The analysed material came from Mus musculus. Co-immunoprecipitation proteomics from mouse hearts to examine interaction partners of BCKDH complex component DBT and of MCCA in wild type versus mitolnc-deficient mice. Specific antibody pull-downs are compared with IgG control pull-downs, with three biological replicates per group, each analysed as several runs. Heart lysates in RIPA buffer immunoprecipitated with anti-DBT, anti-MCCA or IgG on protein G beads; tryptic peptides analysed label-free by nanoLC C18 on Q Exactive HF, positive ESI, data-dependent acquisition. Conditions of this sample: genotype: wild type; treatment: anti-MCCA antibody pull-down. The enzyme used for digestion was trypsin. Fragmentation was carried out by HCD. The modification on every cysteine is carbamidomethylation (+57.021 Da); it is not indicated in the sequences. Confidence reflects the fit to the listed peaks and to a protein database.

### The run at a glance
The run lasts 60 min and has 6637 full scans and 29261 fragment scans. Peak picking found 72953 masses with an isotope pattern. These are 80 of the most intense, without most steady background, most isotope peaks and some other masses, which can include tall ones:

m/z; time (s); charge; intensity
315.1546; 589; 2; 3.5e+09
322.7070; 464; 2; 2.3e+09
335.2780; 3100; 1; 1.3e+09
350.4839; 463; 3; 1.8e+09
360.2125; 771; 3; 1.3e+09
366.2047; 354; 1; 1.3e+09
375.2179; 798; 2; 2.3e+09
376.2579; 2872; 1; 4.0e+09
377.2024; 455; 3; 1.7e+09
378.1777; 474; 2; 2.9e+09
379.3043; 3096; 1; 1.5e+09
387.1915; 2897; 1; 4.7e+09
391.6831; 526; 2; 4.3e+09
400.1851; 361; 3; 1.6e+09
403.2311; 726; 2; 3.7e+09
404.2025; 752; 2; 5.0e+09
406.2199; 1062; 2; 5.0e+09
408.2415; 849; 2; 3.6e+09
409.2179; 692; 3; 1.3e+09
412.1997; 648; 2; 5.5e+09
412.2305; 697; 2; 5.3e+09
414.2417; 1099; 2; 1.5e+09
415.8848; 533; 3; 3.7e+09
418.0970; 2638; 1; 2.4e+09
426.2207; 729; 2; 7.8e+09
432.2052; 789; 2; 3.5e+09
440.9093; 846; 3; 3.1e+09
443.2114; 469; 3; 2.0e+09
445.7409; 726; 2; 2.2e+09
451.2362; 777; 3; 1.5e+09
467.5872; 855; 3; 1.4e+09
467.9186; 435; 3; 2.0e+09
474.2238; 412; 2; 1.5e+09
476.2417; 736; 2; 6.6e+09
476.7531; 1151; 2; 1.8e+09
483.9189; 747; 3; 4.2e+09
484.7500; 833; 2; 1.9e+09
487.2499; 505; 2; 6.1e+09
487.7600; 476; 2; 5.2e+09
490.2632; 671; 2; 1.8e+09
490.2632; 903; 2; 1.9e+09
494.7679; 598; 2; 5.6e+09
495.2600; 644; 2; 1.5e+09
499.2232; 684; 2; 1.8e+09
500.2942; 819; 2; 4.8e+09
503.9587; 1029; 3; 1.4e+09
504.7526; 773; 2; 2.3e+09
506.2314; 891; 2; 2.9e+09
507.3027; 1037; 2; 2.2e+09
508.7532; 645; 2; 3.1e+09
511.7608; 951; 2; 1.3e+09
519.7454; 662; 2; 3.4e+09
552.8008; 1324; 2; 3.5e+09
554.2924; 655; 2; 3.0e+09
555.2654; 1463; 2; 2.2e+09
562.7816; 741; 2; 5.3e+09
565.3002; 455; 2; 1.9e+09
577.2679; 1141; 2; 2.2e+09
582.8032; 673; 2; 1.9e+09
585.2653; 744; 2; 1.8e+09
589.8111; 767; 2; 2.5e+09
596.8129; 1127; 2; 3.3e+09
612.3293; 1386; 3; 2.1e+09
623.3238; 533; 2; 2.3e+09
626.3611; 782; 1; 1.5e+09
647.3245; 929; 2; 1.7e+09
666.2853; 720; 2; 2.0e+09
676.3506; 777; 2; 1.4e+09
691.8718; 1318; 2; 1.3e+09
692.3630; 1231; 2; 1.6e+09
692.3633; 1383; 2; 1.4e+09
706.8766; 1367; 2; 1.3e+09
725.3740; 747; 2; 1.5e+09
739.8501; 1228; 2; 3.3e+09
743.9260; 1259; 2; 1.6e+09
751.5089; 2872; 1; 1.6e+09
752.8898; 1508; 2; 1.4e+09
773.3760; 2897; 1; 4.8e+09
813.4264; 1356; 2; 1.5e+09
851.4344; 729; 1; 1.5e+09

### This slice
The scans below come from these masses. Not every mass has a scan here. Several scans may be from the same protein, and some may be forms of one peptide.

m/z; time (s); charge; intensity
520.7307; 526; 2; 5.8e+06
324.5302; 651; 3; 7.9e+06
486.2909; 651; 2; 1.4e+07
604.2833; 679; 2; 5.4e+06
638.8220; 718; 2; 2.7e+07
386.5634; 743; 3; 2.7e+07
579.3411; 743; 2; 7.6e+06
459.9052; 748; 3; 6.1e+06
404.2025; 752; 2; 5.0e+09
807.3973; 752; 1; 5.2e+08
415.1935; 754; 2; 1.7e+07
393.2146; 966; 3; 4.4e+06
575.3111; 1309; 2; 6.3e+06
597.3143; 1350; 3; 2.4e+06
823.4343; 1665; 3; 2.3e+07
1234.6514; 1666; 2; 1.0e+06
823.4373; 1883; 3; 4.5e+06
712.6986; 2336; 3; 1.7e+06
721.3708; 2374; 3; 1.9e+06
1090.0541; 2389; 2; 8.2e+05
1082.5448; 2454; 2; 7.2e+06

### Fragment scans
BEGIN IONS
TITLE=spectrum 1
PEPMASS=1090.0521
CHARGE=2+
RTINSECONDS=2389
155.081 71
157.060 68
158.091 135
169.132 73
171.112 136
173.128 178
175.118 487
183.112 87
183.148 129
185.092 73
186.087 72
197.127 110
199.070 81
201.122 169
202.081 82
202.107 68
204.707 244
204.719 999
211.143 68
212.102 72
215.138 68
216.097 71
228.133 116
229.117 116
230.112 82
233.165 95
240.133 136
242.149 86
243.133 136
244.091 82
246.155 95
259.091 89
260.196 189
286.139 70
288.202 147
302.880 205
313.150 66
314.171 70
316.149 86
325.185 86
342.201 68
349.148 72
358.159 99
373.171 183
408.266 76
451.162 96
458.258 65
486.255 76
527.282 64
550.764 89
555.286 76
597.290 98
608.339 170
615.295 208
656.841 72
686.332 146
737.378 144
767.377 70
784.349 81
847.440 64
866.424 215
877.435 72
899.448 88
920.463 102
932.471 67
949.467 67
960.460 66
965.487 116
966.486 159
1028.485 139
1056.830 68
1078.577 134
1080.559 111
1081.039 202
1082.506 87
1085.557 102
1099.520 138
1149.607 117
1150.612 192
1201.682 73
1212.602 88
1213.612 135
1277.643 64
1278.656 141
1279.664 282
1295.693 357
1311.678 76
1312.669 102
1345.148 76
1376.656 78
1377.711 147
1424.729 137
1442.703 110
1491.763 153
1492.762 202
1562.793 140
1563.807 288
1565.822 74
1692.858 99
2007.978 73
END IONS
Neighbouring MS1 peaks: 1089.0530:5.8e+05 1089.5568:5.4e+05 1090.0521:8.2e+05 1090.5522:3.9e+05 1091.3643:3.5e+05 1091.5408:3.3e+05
Top hit: (carb)-KSDLEANVEALVEESSFLR - toss-up, 60%
Labelled peaks: y1-NH3 (158.09) | y1 (175.12) | y2 (288.20) | internal LEA (314.17) | internal SDL (316.15) | internal LVE (342.20) | internal DLE (358.16) | b10²⁺ (550.76) | b12²⁺ (656.84) | b7-NH3 (784.35) | y8-NH3 (949.47) | y8 (966.49) | p-H2O²⁺ (1081.04) | b10-H2O (1082.51) | y10 (1150.61) | b11 (1213.61) | y11 (1279.66) | b12 (1312.67) | y13 (1492.76) | y14 (1563.81) | y15 (1692.86) | y18 (2007.98)

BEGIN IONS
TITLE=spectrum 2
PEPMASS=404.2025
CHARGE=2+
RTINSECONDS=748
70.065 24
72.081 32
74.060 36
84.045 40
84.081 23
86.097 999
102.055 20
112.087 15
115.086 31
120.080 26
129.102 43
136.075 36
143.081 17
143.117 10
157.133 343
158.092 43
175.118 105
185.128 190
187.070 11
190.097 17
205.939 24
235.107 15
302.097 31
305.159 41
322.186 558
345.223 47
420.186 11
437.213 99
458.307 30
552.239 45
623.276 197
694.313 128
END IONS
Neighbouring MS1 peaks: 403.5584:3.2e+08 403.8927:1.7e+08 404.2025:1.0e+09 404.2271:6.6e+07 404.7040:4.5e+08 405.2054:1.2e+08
Top hit: LAADDFR - near certain, 99%
Labelled peaks: imm. L/I (86.10) | imm. R-NH3 (112.09) | internal AA-CO (115.09) | imm. F (120.08) | internal AA (143.08) | a2 (157.13) | y1-NH3 (158.09) | y1 (175.12) | b2 (185.13) | internal AD (187.07) | internal ADD (302.10) | y2-NH3 (305.16) | y2 (322.19) | y3-NH3 (420.19) | y3 (437.21) | y4 (552.24) | y5 (623.28) | y6 (694.31)

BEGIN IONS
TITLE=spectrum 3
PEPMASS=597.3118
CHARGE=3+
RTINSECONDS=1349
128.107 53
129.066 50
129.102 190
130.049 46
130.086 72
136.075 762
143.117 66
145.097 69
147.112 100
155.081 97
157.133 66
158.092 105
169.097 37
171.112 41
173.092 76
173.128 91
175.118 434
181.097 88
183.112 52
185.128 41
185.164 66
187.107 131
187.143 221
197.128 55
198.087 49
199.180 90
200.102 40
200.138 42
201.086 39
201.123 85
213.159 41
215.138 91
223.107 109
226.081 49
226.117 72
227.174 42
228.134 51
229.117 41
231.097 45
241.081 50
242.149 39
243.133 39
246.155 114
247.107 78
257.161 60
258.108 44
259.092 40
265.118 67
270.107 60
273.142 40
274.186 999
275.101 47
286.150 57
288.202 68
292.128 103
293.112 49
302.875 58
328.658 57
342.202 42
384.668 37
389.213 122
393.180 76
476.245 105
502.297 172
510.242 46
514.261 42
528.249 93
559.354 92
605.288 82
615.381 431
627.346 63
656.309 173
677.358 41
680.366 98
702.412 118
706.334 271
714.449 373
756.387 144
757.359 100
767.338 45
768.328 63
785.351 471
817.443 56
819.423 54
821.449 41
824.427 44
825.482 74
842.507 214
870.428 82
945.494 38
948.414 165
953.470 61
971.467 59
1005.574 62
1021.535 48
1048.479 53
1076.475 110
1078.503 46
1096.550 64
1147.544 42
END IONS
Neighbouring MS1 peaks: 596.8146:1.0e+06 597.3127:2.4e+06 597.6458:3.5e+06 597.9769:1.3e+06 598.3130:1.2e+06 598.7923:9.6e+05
Top hit: ERQNQEYQVLLDVR - near certain, 99%
Labelled peaks: imm. Y (136.08) | y1-NH3 (158.09) | y1 (175.12) | internal VL-CO (185.16) | internal LL-CO (199.18) | internal QV-CO (200.14) | internal LD-CO (201.12) | internal VL (213.16) | internal LL (227.17) | internal QV (228.13) | internal LD (229.12) | y2-NH3 (257.16) | internal QE (258.11) | internal EY-CO (265.12) | y2 (274.19) | internal EY-H2O (275.10) | b2 (286.15) | internal YQ (292.13) | internal EY (293.11) | b5²⁺ (328.66) | internal LLD (342.20) | b6-NH3²⁺ (384.67) | y3 (389.21) | b6²⁺ (393.18) | y4 (502.30) | b4-H2O (510.24) | b4 (528.25) | y5 (615.38) | b5 (656.31) | y6 (714.45) | a6 (757.36) | b6-H2O (767.34) | b6-NH3 (768.33) | b6 (785.35) | y7-NH3 (825.48) | y7 (842.51) | b7 (948.41) | y8 (1005.57) | a8 (1048.48) | b8 (1076.48)

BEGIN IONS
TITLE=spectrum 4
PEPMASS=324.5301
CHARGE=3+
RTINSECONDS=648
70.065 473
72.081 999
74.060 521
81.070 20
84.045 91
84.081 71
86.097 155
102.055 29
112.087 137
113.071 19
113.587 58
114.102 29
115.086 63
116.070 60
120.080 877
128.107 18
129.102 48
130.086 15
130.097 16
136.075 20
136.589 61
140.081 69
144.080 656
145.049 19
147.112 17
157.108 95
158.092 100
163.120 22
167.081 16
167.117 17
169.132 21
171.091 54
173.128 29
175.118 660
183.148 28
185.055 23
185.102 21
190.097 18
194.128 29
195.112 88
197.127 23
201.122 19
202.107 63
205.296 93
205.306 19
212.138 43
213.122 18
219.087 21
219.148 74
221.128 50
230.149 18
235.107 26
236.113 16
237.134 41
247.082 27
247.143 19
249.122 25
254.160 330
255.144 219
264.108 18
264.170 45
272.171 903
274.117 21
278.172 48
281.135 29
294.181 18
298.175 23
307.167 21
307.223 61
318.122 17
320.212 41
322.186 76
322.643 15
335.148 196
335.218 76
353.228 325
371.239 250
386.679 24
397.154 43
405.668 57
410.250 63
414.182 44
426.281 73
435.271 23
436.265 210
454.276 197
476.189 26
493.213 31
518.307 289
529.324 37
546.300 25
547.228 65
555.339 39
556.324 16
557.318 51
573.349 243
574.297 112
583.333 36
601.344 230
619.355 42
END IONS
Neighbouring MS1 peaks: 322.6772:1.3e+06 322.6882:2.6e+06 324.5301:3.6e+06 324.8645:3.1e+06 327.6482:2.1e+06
Top hit: RPVTFVPR - near certain, 99%
Labelled peaks: imm. P (70.07) | imm. V (72.08) | imm. T (74.06) | imm. R-NH3 (112.09) | imm. F (120.08) | y2²⁺ (136.59) | y1-H2O (157.11) | y1-NH3 (158.09) | internal PV-CO (169.13) | internal VT-CO (173.13) | y1 (175.12) | internal PV (197.13) | internal VT (201.12) | internal FV-CO (219.15) | internal TF-CO (221.13) | b2-NH3 (237.13) | internal FV (247.14) | internal TF (249.12) | b2 (254.16) | y2-NH3 (255.14) | y2 (272.17) | internal PVT (298.18) | b3-H2O (335.22) | b3 (353.23) | y3 (371.24) | a4 (426.28) | b4-H2O (436.27) | b4 (454.28) | y4 (518.31) | a5 (573.35) | b5-H2O (583.33) | b5 (601.34) | y5 (619.36)

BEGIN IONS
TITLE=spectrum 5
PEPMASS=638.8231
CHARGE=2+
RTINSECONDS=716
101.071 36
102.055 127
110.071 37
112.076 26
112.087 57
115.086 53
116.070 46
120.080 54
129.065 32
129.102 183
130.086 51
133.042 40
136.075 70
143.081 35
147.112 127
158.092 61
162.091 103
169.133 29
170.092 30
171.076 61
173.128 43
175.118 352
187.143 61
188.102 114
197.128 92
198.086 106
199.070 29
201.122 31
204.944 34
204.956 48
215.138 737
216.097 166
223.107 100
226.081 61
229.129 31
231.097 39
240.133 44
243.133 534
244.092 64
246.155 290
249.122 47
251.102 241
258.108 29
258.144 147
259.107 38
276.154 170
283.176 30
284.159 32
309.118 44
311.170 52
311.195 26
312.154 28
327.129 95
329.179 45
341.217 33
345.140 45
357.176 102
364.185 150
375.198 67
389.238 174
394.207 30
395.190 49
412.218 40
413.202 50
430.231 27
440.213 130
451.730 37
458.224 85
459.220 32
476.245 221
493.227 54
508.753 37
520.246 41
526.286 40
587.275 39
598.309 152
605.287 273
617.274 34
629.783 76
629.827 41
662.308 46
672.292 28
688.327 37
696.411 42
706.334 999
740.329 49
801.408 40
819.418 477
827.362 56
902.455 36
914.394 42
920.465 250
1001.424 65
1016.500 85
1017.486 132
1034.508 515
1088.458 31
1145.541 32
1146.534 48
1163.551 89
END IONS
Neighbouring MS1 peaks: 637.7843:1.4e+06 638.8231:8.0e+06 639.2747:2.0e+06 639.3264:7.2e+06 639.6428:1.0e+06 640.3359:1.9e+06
Top hit: LENTLTETEAR - near certain, 99%
Labelled peaks: imm. E (102.06) | imm. R-NH3 (112.09) | y1-NH3 (158.09) | y1 (175.12) | internal NT-CO (188.10) | internal NT-H2O (198.09) | a2 (215.14) | internal NT (216.10) | internal EN-H2O (226.08) | y2-NH3 (229.13) | internal TE (231.10) | b2 (243.13) | internal EN (244.09) | y2 (246.16) | internal ENT-H2O (327.13) | a3 (329.18) | internal ENT (345.14) | b3 (357.18) | y3 (375.20) | a4 (430.23) | b4-H2O (440.21) | y8-H2O²⁺ (451.73) | b4 (458.22) | y4-NH3 (459.22) | y4 (476.25) | y9-H2O²⁺ (508.75) | y5-H2O (587.28) | y5 (605.29) | y6-H2O (688.33) | y6 (706.33) | y7 (819.42) | y8 (920.47) | y9-H2O (1016.50) | y9-NH3 (1017.49) | y9 (1034.51) | y10-H2O (1145.54) | y10-NH3 (1146.53) | y10 (1163.55)

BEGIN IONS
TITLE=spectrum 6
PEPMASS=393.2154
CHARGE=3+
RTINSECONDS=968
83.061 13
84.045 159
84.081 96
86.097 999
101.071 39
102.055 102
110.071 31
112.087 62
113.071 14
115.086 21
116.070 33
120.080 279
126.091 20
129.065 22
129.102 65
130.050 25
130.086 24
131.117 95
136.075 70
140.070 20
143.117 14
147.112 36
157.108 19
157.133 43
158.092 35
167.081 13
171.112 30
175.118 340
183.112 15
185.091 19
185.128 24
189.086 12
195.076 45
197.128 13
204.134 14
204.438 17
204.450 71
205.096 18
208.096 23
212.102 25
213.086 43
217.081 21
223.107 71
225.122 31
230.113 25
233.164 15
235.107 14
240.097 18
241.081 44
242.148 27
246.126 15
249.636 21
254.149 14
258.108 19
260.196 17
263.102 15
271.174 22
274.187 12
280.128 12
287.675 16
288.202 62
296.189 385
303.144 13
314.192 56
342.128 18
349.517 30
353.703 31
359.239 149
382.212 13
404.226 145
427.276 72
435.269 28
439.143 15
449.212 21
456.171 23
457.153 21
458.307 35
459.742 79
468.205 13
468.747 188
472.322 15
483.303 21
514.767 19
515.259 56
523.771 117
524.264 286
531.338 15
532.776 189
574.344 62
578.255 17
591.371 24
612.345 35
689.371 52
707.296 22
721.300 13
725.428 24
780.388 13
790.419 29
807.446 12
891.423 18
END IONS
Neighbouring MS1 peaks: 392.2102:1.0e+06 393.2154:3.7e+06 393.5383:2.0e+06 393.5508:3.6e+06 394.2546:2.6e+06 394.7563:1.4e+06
Top hit: IQETDFLRR - near certain, 99%
Labelled peaks: imm. E-H2O (84.05) | imm. L/I (86.10) | imm. Q (101.07) | imm. E (102.06) | imm. R-NH3 (112.09) | imm. F (120.08) | y1-H2O (157.11) | y1-NH3 (158.09) | y1 (175.12) | internal TD-CO (189.09) | internal TD (217.08) | b2-NH3 (225.12) | internal QE-CO (230.11) | internal DF-CO (235.11) | internal QE-H2O (240.10) | b2 (242.15) | internal QE (258.11) | internal DF (263.10) | y4-NH3²⁺ (287.68) | y4²⁺ (296.19) | y2-NH3 (314.19) | y5²⁺ (353.70) | y6²⁺ (404.23) | y3-NH3 (427.28) | y7-H2O²⁺ (459.74) | y7²⁺ (468.75) | y8-H2O²⁺ (523.77) | y8-NH3²⁺ (524.26) | y8²⁺ (532.78) | y4-NH3 (574.34) | y4 (591.37) | y5-NH3 (689.37) | y6-NH3 (790.42) | y6 (807.45)

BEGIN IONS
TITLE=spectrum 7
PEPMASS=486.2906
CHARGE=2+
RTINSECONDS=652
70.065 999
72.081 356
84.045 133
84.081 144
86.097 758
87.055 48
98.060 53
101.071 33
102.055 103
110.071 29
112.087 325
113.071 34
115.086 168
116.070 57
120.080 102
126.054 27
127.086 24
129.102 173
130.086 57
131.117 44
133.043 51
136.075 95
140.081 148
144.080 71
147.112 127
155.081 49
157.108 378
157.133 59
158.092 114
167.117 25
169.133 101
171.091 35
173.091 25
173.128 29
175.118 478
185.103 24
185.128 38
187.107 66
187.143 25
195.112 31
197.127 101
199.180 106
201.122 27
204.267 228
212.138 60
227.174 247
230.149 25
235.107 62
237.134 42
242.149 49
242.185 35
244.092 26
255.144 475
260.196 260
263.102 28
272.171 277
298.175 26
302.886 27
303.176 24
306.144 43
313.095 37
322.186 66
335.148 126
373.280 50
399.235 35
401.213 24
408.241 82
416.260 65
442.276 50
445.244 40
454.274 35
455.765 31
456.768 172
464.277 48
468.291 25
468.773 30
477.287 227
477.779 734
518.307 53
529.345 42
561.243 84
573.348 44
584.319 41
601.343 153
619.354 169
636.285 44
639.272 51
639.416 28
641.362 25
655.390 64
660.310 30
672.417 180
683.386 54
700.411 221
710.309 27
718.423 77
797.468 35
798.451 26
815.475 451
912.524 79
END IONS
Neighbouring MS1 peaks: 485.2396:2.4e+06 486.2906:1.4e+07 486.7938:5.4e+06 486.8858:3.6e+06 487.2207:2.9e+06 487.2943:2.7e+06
Same neutral mass as scan 4, in a different charge state and at about the same time. Shared peaks include scan 4's b4, b5, y1, y2, y4 and y5.
Top hit: RPVTFVPR - near certain, 99%
Labelled peaks: imm. P (70.07) | imm. V (72.08) | imm. R-NH3 (112.09) | imm. F (120.08) | y1-H2O (157.11) | y1-NH3 (158.09) | internal PV-CO (169.13) | internal VT-CO (173.13) | y1 (175.12) | internal PV (197.13) | internal VT (201.12) | b2-NH3 (237.13) | y2-NH3 (255.14) | y2 (272.17) | internal PVT (298.18) | b7²⁺ (399.24) | y7²⁺ (408.24) | internal PVTF (445.24) | b4 (454.27) | p-H2O²⁺ (477.29) | p-NH3²⁺ (477.78) | y4 (518.31) | a5 (573.35) | b5-NH3 (584.32) | b5 (601.34) | y5 (619.35) | internal PVTFVP (641.36) | a6 (672.42) | b6-NH3 (683.39) | b6 (700.41) | y6 (718.42) | b7 (797.47) | y7-NH3 (798.45) | y7 (815.48)

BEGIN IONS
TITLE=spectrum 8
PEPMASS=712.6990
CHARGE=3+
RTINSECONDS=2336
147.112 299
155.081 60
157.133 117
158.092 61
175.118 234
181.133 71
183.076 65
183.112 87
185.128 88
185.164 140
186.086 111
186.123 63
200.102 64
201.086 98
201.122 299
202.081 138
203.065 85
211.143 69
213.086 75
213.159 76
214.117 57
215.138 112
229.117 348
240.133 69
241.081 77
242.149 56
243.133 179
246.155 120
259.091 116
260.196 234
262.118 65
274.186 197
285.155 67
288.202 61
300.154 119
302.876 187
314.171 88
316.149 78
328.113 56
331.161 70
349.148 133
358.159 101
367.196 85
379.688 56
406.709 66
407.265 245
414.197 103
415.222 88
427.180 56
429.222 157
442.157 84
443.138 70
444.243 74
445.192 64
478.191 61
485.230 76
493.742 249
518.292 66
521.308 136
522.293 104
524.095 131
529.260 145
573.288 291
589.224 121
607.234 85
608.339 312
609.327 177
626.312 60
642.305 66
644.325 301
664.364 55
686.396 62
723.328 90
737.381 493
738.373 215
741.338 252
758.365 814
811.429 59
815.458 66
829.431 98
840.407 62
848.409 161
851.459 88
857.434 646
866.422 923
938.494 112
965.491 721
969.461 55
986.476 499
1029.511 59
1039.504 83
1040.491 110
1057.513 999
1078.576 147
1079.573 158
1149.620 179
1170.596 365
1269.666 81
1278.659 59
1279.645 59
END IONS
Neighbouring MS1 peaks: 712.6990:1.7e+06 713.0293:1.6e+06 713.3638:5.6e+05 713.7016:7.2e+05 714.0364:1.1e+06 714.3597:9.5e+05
Top hit: KSDLEANVEALVEESNFLK as its M+1 isotope - very likely, 90%
Labelled peaks: y1 (147.11) | internal AL-CO (157.13) | internal AN-CO (158.09) | internal EA-H2O (183.08) | internal AL (185.13) | internal LV-CO (185.16) | internal AN (186.09) | internal NV-CO (186.12) | internal EA (201.09) | internal DL-CO (201.12) | internal SN (202.08) | internal SD (203.07) | internal LV (213.16) | internal NV (214.12) | internal LE-CO (215.14) | internal DL (229.12) | internal EE-H2O (241.08) | internal LE (243.13) | internal EE (259.09) | y2 (260.20) | internal NF (262.12) | internal ANV (285.16) | internal VEA (300.15) | internal LEA (314.17) | internal SDL (316.15) | b3 (331.16) | internal SNF (349.15) | internal DLE (358.16) | b7²⁺ (379.69) | y3 (407.27) | internal EANV (414.20) | b8²⁺ (429.22) | b4 (444.24) | internal SDLE (445.19) | internal ESNF (478.19) | b9-NH3²⁺ (485.23) | b9²⁺ (493.74) | y4 (521.31) | b10²⁺ (529.26) | b5 (573.29) | y5 (608.34) | b6-H2O (626.31) | b6 (644.33) | y6 (737.38) | b7-NH3 (741.34) | b7 (758.37) | b8-NH3 (840.41) | y7-H2O (848.41) | b8 (857.43) | y7 (866.42) | y8 (965.49) | b9 (986.48) | b10-H2O (1039.50) | b10-NH3 (1040.49) | b10 (1057.51) | y9 (1078.58) | y9 13C (1079.57) | y10 (1149.62) | b11 (1170.60) | b12 (1269.67) | y11 (1278.66)

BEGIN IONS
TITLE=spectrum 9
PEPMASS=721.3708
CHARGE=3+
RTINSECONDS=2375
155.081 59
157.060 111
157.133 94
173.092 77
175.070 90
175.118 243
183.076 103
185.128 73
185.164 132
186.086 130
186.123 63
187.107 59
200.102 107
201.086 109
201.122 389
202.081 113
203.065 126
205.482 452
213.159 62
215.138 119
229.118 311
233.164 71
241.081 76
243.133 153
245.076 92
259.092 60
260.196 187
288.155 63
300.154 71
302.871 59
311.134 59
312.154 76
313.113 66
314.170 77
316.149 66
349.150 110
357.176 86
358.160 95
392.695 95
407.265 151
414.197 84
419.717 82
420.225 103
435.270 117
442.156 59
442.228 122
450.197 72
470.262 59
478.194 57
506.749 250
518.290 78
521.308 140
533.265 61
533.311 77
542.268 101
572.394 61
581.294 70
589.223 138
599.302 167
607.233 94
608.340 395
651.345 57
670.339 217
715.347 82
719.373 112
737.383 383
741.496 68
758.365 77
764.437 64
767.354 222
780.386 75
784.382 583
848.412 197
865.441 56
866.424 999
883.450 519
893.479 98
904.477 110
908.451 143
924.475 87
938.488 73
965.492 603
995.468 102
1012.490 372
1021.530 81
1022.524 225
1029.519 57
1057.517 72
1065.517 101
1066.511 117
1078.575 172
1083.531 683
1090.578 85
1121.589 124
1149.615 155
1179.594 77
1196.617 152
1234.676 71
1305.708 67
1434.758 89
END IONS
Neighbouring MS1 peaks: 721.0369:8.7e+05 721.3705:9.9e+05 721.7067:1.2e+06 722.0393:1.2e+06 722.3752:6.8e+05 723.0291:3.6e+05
Top hit: (+26)-KSDLEANVEALVEESSFLR - toss-up, 45%
Labelled peaks: y1 (175.12) | b5²⁺ (300.15) | internal LEA (314.17) | internal SDL (316.15) | b3 (357.18) | internal DLE (358.16) | b7²⁺ (392.70) | internal EANV (414.20) | y3 (435.27) | b8²⁺ (442.23) | b4 (470.26) | b9²⁺ (506.75) | b10-H2O²⁺ (533.27) | b10²⁺ (542.27) | b5-H2O (581.29) | b5 (599.30) | b6 (670.34) | b7-NH3 (767.35) | b7 (784.38) | b8-H2O (865.44) | b8-NH3 (866.42) | b8 (883.45) | b9-NH3 (995.47) | b9 (1012.49) | b10-H2O (1065.52) | b10-NH3 (1066.51) | b10 (1083.53) | b11-NH3 (1179.59) | b11 (1196.62)

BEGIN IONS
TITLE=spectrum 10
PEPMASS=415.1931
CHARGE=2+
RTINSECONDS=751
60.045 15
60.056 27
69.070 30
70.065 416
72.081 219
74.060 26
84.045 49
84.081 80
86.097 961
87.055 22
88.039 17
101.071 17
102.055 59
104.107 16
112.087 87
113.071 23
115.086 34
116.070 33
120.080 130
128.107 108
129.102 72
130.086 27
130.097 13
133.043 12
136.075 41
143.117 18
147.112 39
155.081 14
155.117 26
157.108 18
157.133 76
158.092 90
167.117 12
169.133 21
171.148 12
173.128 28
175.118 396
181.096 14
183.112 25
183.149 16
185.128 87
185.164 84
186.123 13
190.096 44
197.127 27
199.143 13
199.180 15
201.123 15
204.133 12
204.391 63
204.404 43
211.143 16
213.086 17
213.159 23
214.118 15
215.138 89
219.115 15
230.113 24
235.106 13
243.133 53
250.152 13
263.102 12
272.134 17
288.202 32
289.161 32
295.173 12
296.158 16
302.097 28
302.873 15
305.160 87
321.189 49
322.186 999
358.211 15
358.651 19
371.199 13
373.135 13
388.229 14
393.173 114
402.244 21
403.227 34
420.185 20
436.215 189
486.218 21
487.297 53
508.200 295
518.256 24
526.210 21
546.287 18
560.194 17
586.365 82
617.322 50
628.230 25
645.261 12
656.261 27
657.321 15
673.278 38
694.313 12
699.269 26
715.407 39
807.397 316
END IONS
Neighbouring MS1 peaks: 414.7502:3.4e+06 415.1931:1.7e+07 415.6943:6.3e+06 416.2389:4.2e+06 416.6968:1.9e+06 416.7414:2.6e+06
Compared with scan 2, this peptide measures about 21.98 Da heavier. The peaks in common include scan 2's b2, y1 and y2. Shifted by that mass: that scan's y5 to 645.26.
Top hit: LAADDFR, carrying a sodium ion in place of a proton (+21.982 Da) at an undetermined site - very likely, 90%
Labelled peaks: imm. L/I (86.10) | imm. D (88.04) | imm. R-NH3 (112.09) | imm. F (120.08) | y1-H2O (157.11) | a2 (157.13) | y1-NH3 (158.09) | b2-H2O (167.12) | y1 (175.12) | b2 (185.13) | y2-NH3 (305.16) | y2 (322.19) | y6²⁺ (358.65) | b5 (508.20) | y5-NH3 (628.23) | y5 (645.26) | y6-NH3 (699.27)

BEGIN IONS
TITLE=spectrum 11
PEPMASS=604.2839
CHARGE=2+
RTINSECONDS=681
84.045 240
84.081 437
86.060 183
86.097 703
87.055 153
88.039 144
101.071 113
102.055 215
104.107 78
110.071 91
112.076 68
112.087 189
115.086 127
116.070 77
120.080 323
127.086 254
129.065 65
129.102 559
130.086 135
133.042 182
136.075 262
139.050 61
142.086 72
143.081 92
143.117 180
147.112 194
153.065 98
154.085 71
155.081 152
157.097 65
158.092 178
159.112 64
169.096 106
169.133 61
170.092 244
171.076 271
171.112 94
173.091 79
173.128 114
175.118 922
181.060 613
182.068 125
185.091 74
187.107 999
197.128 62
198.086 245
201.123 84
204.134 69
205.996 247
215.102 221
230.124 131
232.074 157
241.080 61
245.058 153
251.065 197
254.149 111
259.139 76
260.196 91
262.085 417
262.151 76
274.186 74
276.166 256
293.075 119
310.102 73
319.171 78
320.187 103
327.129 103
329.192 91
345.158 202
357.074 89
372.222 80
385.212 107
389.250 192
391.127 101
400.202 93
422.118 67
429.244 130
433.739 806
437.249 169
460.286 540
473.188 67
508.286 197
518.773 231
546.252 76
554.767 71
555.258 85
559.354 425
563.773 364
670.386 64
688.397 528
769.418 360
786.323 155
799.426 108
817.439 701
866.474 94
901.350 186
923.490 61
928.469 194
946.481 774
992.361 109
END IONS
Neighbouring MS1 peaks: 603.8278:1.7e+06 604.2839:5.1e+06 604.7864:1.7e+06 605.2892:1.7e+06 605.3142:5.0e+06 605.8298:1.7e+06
Top hit: NM(ox)EEEVAITR - near certain, 99%
From: 2-oxoglutarate dehydrogenase complex component E1 (Ogdh, Q60597)
Labelled peaks: imm. E-H2O (84.05) | imm. L/I (86.10) | a1 (87.06) | imm. E (102.06) | imm. R-NH3 (112.09) | y1-NH3 (158.09) | y1 (175.12) | b2-CH4SO (198.09) | b2-NH3 (245.06) | y2-NH3 (259.14) | b2 (262.09) | y2 (276.17) | b3-CH4SO (327.13) | y3-NH3 (372.22) | y3 (389.25) | b3 (391.13) | y4 (460.29) | y5 (559.35) | y6-H2O (670.39) | y6 (688.40) | y7-H2O (799.43) | y7 (817.44) | y8-H2O (928.47) | y8 (946.48)

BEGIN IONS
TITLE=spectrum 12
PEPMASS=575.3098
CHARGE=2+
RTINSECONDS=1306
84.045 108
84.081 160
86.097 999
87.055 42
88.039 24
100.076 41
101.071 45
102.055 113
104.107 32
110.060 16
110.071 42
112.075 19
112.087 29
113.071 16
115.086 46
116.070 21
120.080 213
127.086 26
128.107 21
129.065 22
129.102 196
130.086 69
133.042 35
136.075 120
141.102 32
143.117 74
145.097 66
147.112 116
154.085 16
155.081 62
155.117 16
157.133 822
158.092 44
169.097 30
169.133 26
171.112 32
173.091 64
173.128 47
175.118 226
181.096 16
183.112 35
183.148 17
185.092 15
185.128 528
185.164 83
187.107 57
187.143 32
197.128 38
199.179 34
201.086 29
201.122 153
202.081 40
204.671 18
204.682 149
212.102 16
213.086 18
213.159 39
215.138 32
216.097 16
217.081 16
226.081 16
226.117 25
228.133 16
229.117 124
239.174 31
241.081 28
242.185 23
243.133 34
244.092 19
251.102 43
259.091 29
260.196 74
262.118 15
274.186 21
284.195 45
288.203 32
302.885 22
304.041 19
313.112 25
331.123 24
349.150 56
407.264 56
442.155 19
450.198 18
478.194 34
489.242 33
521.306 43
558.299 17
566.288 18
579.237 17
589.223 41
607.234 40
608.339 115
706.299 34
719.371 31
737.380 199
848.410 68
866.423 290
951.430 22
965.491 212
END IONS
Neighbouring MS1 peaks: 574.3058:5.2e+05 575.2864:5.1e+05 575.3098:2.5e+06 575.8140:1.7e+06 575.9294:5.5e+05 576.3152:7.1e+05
Top hit: ALVEESNFLK - near certain, 99%
Labelled peaks: imm. E-H2O (84.05) | imm. K-NH3 (84.08) | imm. L/I (86.10) | imm. N (87.06) | imm. E (102.06) | imm. F (120.08) | y1-H2O (129.10) | y1-NH3 (130.09) | y1 (147.11) | a2 (157.13) | b2 (185.13) | internal LV-CO (185.16) | internal VE-CO (201.12) | internal SN (202.08) | internal LV (213.16) | internal ES (217.08) | internal VE (229.12) | internal EE-H2O (241.08) | y2-H2O (242.19) | internal EE (259.09) | y2 (260.20) | internal NF (262.12) | b3 (284.20) | internal ESN-H2O (313.11) | internal ESN (331.12) | internal SNF (349.15) | y3 (407.26) | internal ESNF (478.19) | y4 (521.31) | y5 (608.34) | y6-H2O (719.37) | y6 (737.38) | y7-H2O (848.41) | y7 (866.42) | y8 (965.49)

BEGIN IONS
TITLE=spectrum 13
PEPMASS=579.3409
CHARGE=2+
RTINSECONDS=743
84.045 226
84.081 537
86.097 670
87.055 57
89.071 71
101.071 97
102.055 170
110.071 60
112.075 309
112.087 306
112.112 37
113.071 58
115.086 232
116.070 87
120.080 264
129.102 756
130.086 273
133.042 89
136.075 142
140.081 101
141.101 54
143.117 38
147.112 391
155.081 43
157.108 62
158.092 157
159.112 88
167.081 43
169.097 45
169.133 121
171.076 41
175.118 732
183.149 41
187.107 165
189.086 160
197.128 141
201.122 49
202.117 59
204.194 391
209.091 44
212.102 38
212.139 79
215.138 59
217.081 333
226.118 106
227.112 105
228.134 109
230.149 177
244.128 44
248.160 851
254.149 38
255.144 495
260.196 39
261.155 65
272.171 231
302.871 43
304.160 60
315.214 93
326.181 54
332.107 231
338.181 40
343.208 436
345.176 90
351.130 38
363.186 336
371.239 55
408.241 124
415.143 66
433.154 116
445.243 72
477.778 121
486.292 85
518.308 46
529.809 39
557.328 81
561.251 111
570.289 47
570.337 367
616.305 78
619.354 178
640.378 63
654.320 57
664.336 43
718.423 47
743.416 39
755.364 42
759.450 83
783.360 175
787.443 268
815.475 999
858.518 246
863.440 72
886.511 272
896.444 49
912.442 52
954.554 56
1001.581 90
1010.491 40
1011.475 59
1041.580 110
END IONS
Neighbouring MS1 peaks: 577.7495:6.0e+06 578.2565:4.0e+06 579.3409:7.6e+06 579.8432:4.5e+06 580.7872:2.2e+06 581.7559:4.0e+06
Relative to scan 4, this peptide measures about 186.10 Da heavier. Recurring here: that scan's y1, y2, y3, y4 and y5. Shifted by that mass: scan 4's b4 to 640.38 (b6 here), b5 to 787.44 (b7 here).
Top hit: VSRPVTFVPR - near certain, 99%
Labelled peaks: imm. R-NH3 (112.09) | imm. F (120.08) | y1-H2O (157.11) | y1-NH3 (158.09) | a2 (159.11) | b2-H2O (169.10) | y1 (175.12) | b2 (187.11) | y2-NH3 (255.14) | y2 (272.17) | a3 (315.21) | b3-NH3 (326.18) | b3 (343.21) | y3 (371.24) | y7²⁺ (408.24) | internal PVTF (445.24) | y8-NH3²⁺ (477.78) | y8²⁺ (486.29) | y4 (518.31) | y9²⁺ (529.81) | p-H2O²⁺ (570.34) | y5 (619.35) | b6 (640.38) | y6 (718.42) | a7 (759.45) | b7 (787.44) | y7 (815.48) | a8 (858.52) | b8 (886.51) | y8-NH3 (954.55) | y9-NH3 (1041.58)

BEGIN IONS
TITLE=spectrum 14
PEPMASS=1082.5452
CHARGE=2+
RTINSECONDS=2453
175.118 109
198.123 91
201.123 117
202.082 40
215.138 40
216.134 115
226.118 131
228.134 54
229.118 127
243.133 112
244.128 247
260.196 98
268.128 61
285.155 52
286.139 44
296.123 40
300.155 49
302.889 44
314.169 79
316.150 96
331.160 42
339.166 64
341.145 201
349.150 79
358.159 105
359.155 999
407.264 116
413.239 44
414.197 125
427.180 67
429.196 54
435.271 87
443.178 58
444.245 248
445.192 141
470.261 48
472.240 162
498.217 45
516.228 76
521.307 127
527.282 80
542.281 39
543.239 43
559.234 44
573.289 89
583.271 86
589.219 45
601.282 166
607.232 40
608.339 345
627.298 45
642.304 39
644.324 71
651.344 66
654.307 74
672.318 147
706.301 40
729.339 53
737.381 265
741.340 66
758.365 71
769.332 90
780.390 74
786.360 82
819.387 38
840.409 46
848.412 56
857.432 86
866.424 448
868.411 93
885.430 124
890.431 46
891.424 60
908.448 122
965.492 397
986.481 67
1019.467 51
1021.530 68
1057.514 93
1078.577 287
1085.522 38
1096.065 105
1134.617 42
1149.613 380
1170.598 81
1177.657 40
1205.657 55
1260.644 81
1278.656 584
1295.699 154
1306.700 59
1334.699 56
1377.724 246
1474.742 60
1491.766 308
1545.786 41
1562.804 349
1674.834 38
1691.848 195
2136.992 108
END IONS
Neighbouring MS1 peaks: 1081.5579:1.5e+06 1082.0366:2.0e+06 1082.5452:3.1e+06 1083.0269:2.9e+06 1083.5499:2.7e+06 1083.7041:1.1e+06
Top hit: K(fo)SDLEANVEALVEESSFLR - very likely, 90%
Labelled peaks: y1 (175.12) | a2 (216.13) | b2-H2O (226.12) | b2 (244.13) | internal ANV (285.16) | internal VEA (300.16) | internal LEA (314.17) | internal SDL (316.15) | a3 (331.16) | b3-H2O (341.15) | internal DLE (358.16) | b3 (359.16) | internal VEAL (413.24) | internal EANV (414.20) | internal DLEA (429.20) | y3 (435.27) | a4 (444.25) | internal SDLE (445.19) | b4 (472.24) | a5 (573.29) | b5-H2O (583.27) | b5 (601.28) | a6 (644.32) | b6-H2O (654.31) | b6 (672.32) | a7 (758.37) | b7-NH3 (769.33) | b7 (786.36) | a8 (857.43) | b8-NH3 (868.41) | b8 (885.43) | b18-H2O²⁺ (986.48) | y13-H2O (1474.74) | y14-H2O (1545.79) | y15-H2O (1674.83)

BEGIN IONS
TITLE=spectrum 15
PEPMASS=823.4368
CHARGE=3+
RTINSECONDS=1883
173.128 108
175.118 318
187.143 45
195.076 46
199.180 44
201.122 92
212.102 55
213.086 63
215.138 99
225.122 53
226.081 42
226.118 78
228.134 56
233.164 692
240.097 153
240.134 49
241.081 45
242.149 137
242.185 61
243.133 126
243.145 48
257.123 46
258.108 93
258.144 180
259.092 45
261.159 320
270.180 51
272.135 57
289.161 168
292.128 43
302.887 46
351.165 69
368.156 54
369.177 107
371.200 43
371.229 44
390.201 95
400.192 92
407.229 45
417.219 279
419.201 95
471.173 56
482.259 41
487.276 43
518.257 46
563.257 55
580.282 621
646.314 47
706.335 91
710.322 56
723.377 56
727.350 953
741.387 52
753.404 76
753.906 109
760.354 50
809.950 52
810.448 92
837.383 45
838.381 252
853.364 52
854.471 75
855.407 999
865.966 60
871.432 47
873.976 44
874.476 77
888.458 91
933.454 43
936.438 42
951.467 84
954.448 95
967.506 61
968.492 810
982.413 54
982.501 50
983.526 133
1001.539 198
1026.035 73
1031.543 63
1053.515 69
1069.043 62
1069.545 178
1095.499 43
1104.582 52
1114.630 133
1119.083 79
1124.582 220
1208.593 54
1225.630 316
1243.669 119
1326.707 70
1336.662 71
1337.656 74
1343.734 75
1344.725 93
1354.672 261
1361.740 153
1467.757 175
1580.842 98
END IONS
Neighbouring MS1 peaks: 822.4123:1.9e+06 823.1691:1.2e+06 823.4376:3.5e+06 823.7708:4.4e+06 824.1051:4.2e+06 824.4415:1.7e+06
Top hit: FLEQQNKLLETK(fo)LQFYQNR - very likely, 90%
Labelled peaks: y1 (175.12) | internal LE-CO (215.14) | internal LE-H2O (225.12) | a2 (233.16) | internal EQ-H2O (240.10) | internal TK(fo)-H2O (240.13) | internal LQ (242.15) | internal KL (242.19) | internal LE (243.13) | internal NK (243.15) | internal QQ (257.12) | internal EQ (258.11) | internal TK(fo) (258.14) | b2 (261.16) | internal K(fo)L (270.18) | y2-NH3 (272.14) | y2 (289.16) | internal YQ (292.13) | internal QNK (371.20) | internal TK(fo)L (371.23) | b3 (390.20) | y3-NH3 (400.19) | y3 (417.22) | b4 (518.26) | y4-NH3 (563.26) | y4 (580.28) | b5 (646.31) | y5-NH3 (710.32) | y5 (727.35) | b6 (760.35) | y6-NH3 (838.38) | y6 (855.41) | b7-NH3 (871.43) | b7 (888.46) | y7-NH3 (951.47) | y15-NH3²⁺ (967.51) | y7 (968.49) | b8-H2O (983.53) | b8 (1001.54) | y16-NH3²⁺ (1031.54) | b9 (1114.63) | y8 (1124.58) | y9-NH3 (1208.59) | y9 (1225.63) | b10 (1243.67) | b11-H2O (1326.71) | y10-H2O (1336.66) | y10-NH3 (1337.66) | y10 (1354.67) | y11 (1467.76) | y12 (1580.84)

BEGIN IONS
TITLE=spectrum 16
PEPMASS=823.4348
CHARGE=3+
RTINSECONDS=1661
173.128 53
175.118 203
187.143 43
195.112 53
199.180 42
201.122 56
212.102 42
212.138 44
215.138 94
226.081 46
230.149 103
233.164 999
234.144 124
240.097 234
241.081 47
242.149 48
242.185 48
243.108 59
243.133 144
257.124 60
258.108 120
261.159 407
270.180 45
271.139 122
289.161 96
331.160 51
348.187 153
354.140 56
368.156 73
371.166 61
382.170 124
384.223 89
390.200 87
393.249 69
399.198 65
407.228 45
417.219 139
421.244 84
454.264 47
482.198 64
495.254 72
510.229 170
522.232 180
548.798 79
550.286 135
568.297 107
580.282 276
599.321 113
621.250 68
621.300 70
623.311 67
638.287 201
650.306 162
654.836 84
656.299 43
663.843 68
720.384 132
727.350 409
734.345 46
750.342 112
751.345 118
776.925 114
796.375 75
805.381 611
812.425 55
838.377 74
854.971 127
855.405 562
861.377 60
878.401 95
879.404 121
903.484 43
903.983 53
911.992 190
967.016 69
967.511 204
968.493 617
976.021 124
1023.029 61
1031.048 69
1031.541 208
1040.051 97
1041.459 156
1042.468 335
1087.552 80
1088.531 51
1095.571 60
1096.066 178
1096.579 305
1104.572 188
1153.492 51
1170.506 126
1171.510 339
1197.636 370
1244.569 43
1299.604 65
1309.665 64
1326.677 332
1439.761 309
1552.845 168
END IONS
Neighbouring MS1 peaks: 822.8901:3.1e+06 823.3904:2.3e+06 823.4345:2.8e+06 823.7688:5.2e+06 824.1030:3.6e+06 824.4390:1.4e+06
The same precursor as scan 15, but 4 min earlier. A modification may sit on another residue here, which would move the fragments between the two sites. The peaks in common include that scan's b3, y1, y2, y3, y4, y5, y6 and y7.
Top hit: FLEQQNK(fo)LLETKLQFYQNR - very likely, 90%
Labelled peaks: y1 (175.12) | internal TK-H2O (212.14) | internal LE-CO (215.14) | internal TK (230.15) | a2 (233.16) | internal EQ-H2O (240.10) | internal LQ (242.15) | internal KL (242.19) | internal QN (243.11) | internal LE (243.13) | internal QQ (257.12) | internal EQ (258.11) | b2 (261.16) | internal K(fo)L (270.18) | internal NK(fo) (271.14) | y2 (289.16) | internal QQN (371.17) | internal NK(fo)L (384.22) | b3 (390.20) | internal QNK(fo) (399.20) | y3 (417.22) | y8²⁺ (548.80) | y4 (580.28) | y9²⁺ (599.32) | y10-H2O²⁺ (654.84) | y10²⁺ (663.84) | y11²⁺ (720.38) | y5 (727.35) | y12²⁺ (776.93) | y6-NH3 (838.38) | y13²⁺ (854.97) | y6 (855.41) | y14-NH3²⁺ (903.48) | y14-NH3²⁺ 13C (903.98) | y14²⁺ (911.99) | y15-H2O²⁺ (967.02) | y15-NH3²⁺ (967.51) | y7 (968.49) | y15²⁺ (976.02) | y16-H2O²⁺ (1031.05) | y16-NH3²⁺ (1031.54) | y16²⁺ (1040.05) | y17-H2O²⁺ (1095.57) | y17-NH3²⁺ (1096.07) | y8 (1096.58) | y17²⁺ (1104.57) | y9 (1197.64) | y10 (1326.68) | y11 (1439.76) | y12 (1552.85)

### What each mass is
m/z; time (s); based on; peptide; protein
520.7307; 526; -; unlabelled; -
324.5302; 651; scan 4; RPVTFVPR; -
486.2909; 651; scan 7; RPVTFVPR; -
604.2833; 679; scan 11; NM(ox)EEEVAITR; Ogdh
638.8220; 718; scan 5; LENTLTETEAR; -
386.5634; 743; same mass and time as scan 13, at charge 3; VSRPVTFVPR; -
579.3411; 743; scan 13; VSRPVTFVPR; -
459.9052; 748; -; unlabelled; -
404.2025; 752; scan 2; LAADDFR; -
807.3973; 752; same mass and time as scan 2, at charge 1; LAADDFR; -
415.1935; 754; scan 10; LAADDFR plus a sodium ion in place of a proton (+21.982 Da), site not determined; -
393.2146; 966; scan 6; IQETDFLRR; -
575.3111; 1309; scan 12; ALVEESNFLK; -
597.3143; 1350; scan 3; ERQNQEYQVLLDVR; -
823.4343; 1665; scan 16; FLEQQNK(fo)LLETKLQFYQNR; -
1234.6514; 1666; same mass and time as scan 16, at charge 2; FLEQQNK(fo)LLETKLQFYQNR; -
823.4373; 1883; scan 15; FLEQQNKLLETK(fo)LQFYQNR; -
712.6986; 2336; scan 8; KSDLEANVEALVEESNFLK as its M+1 isotope; -
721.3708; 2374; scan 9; (+26)-KSDLEANVEALVEESSFLR (only a guess); -
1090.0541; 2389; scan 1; (carb)-KSDLEANVEALVEESSFLR (uncertain); -
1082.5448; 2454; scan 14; K(fo)SDLEANVEALVEESSFLR; -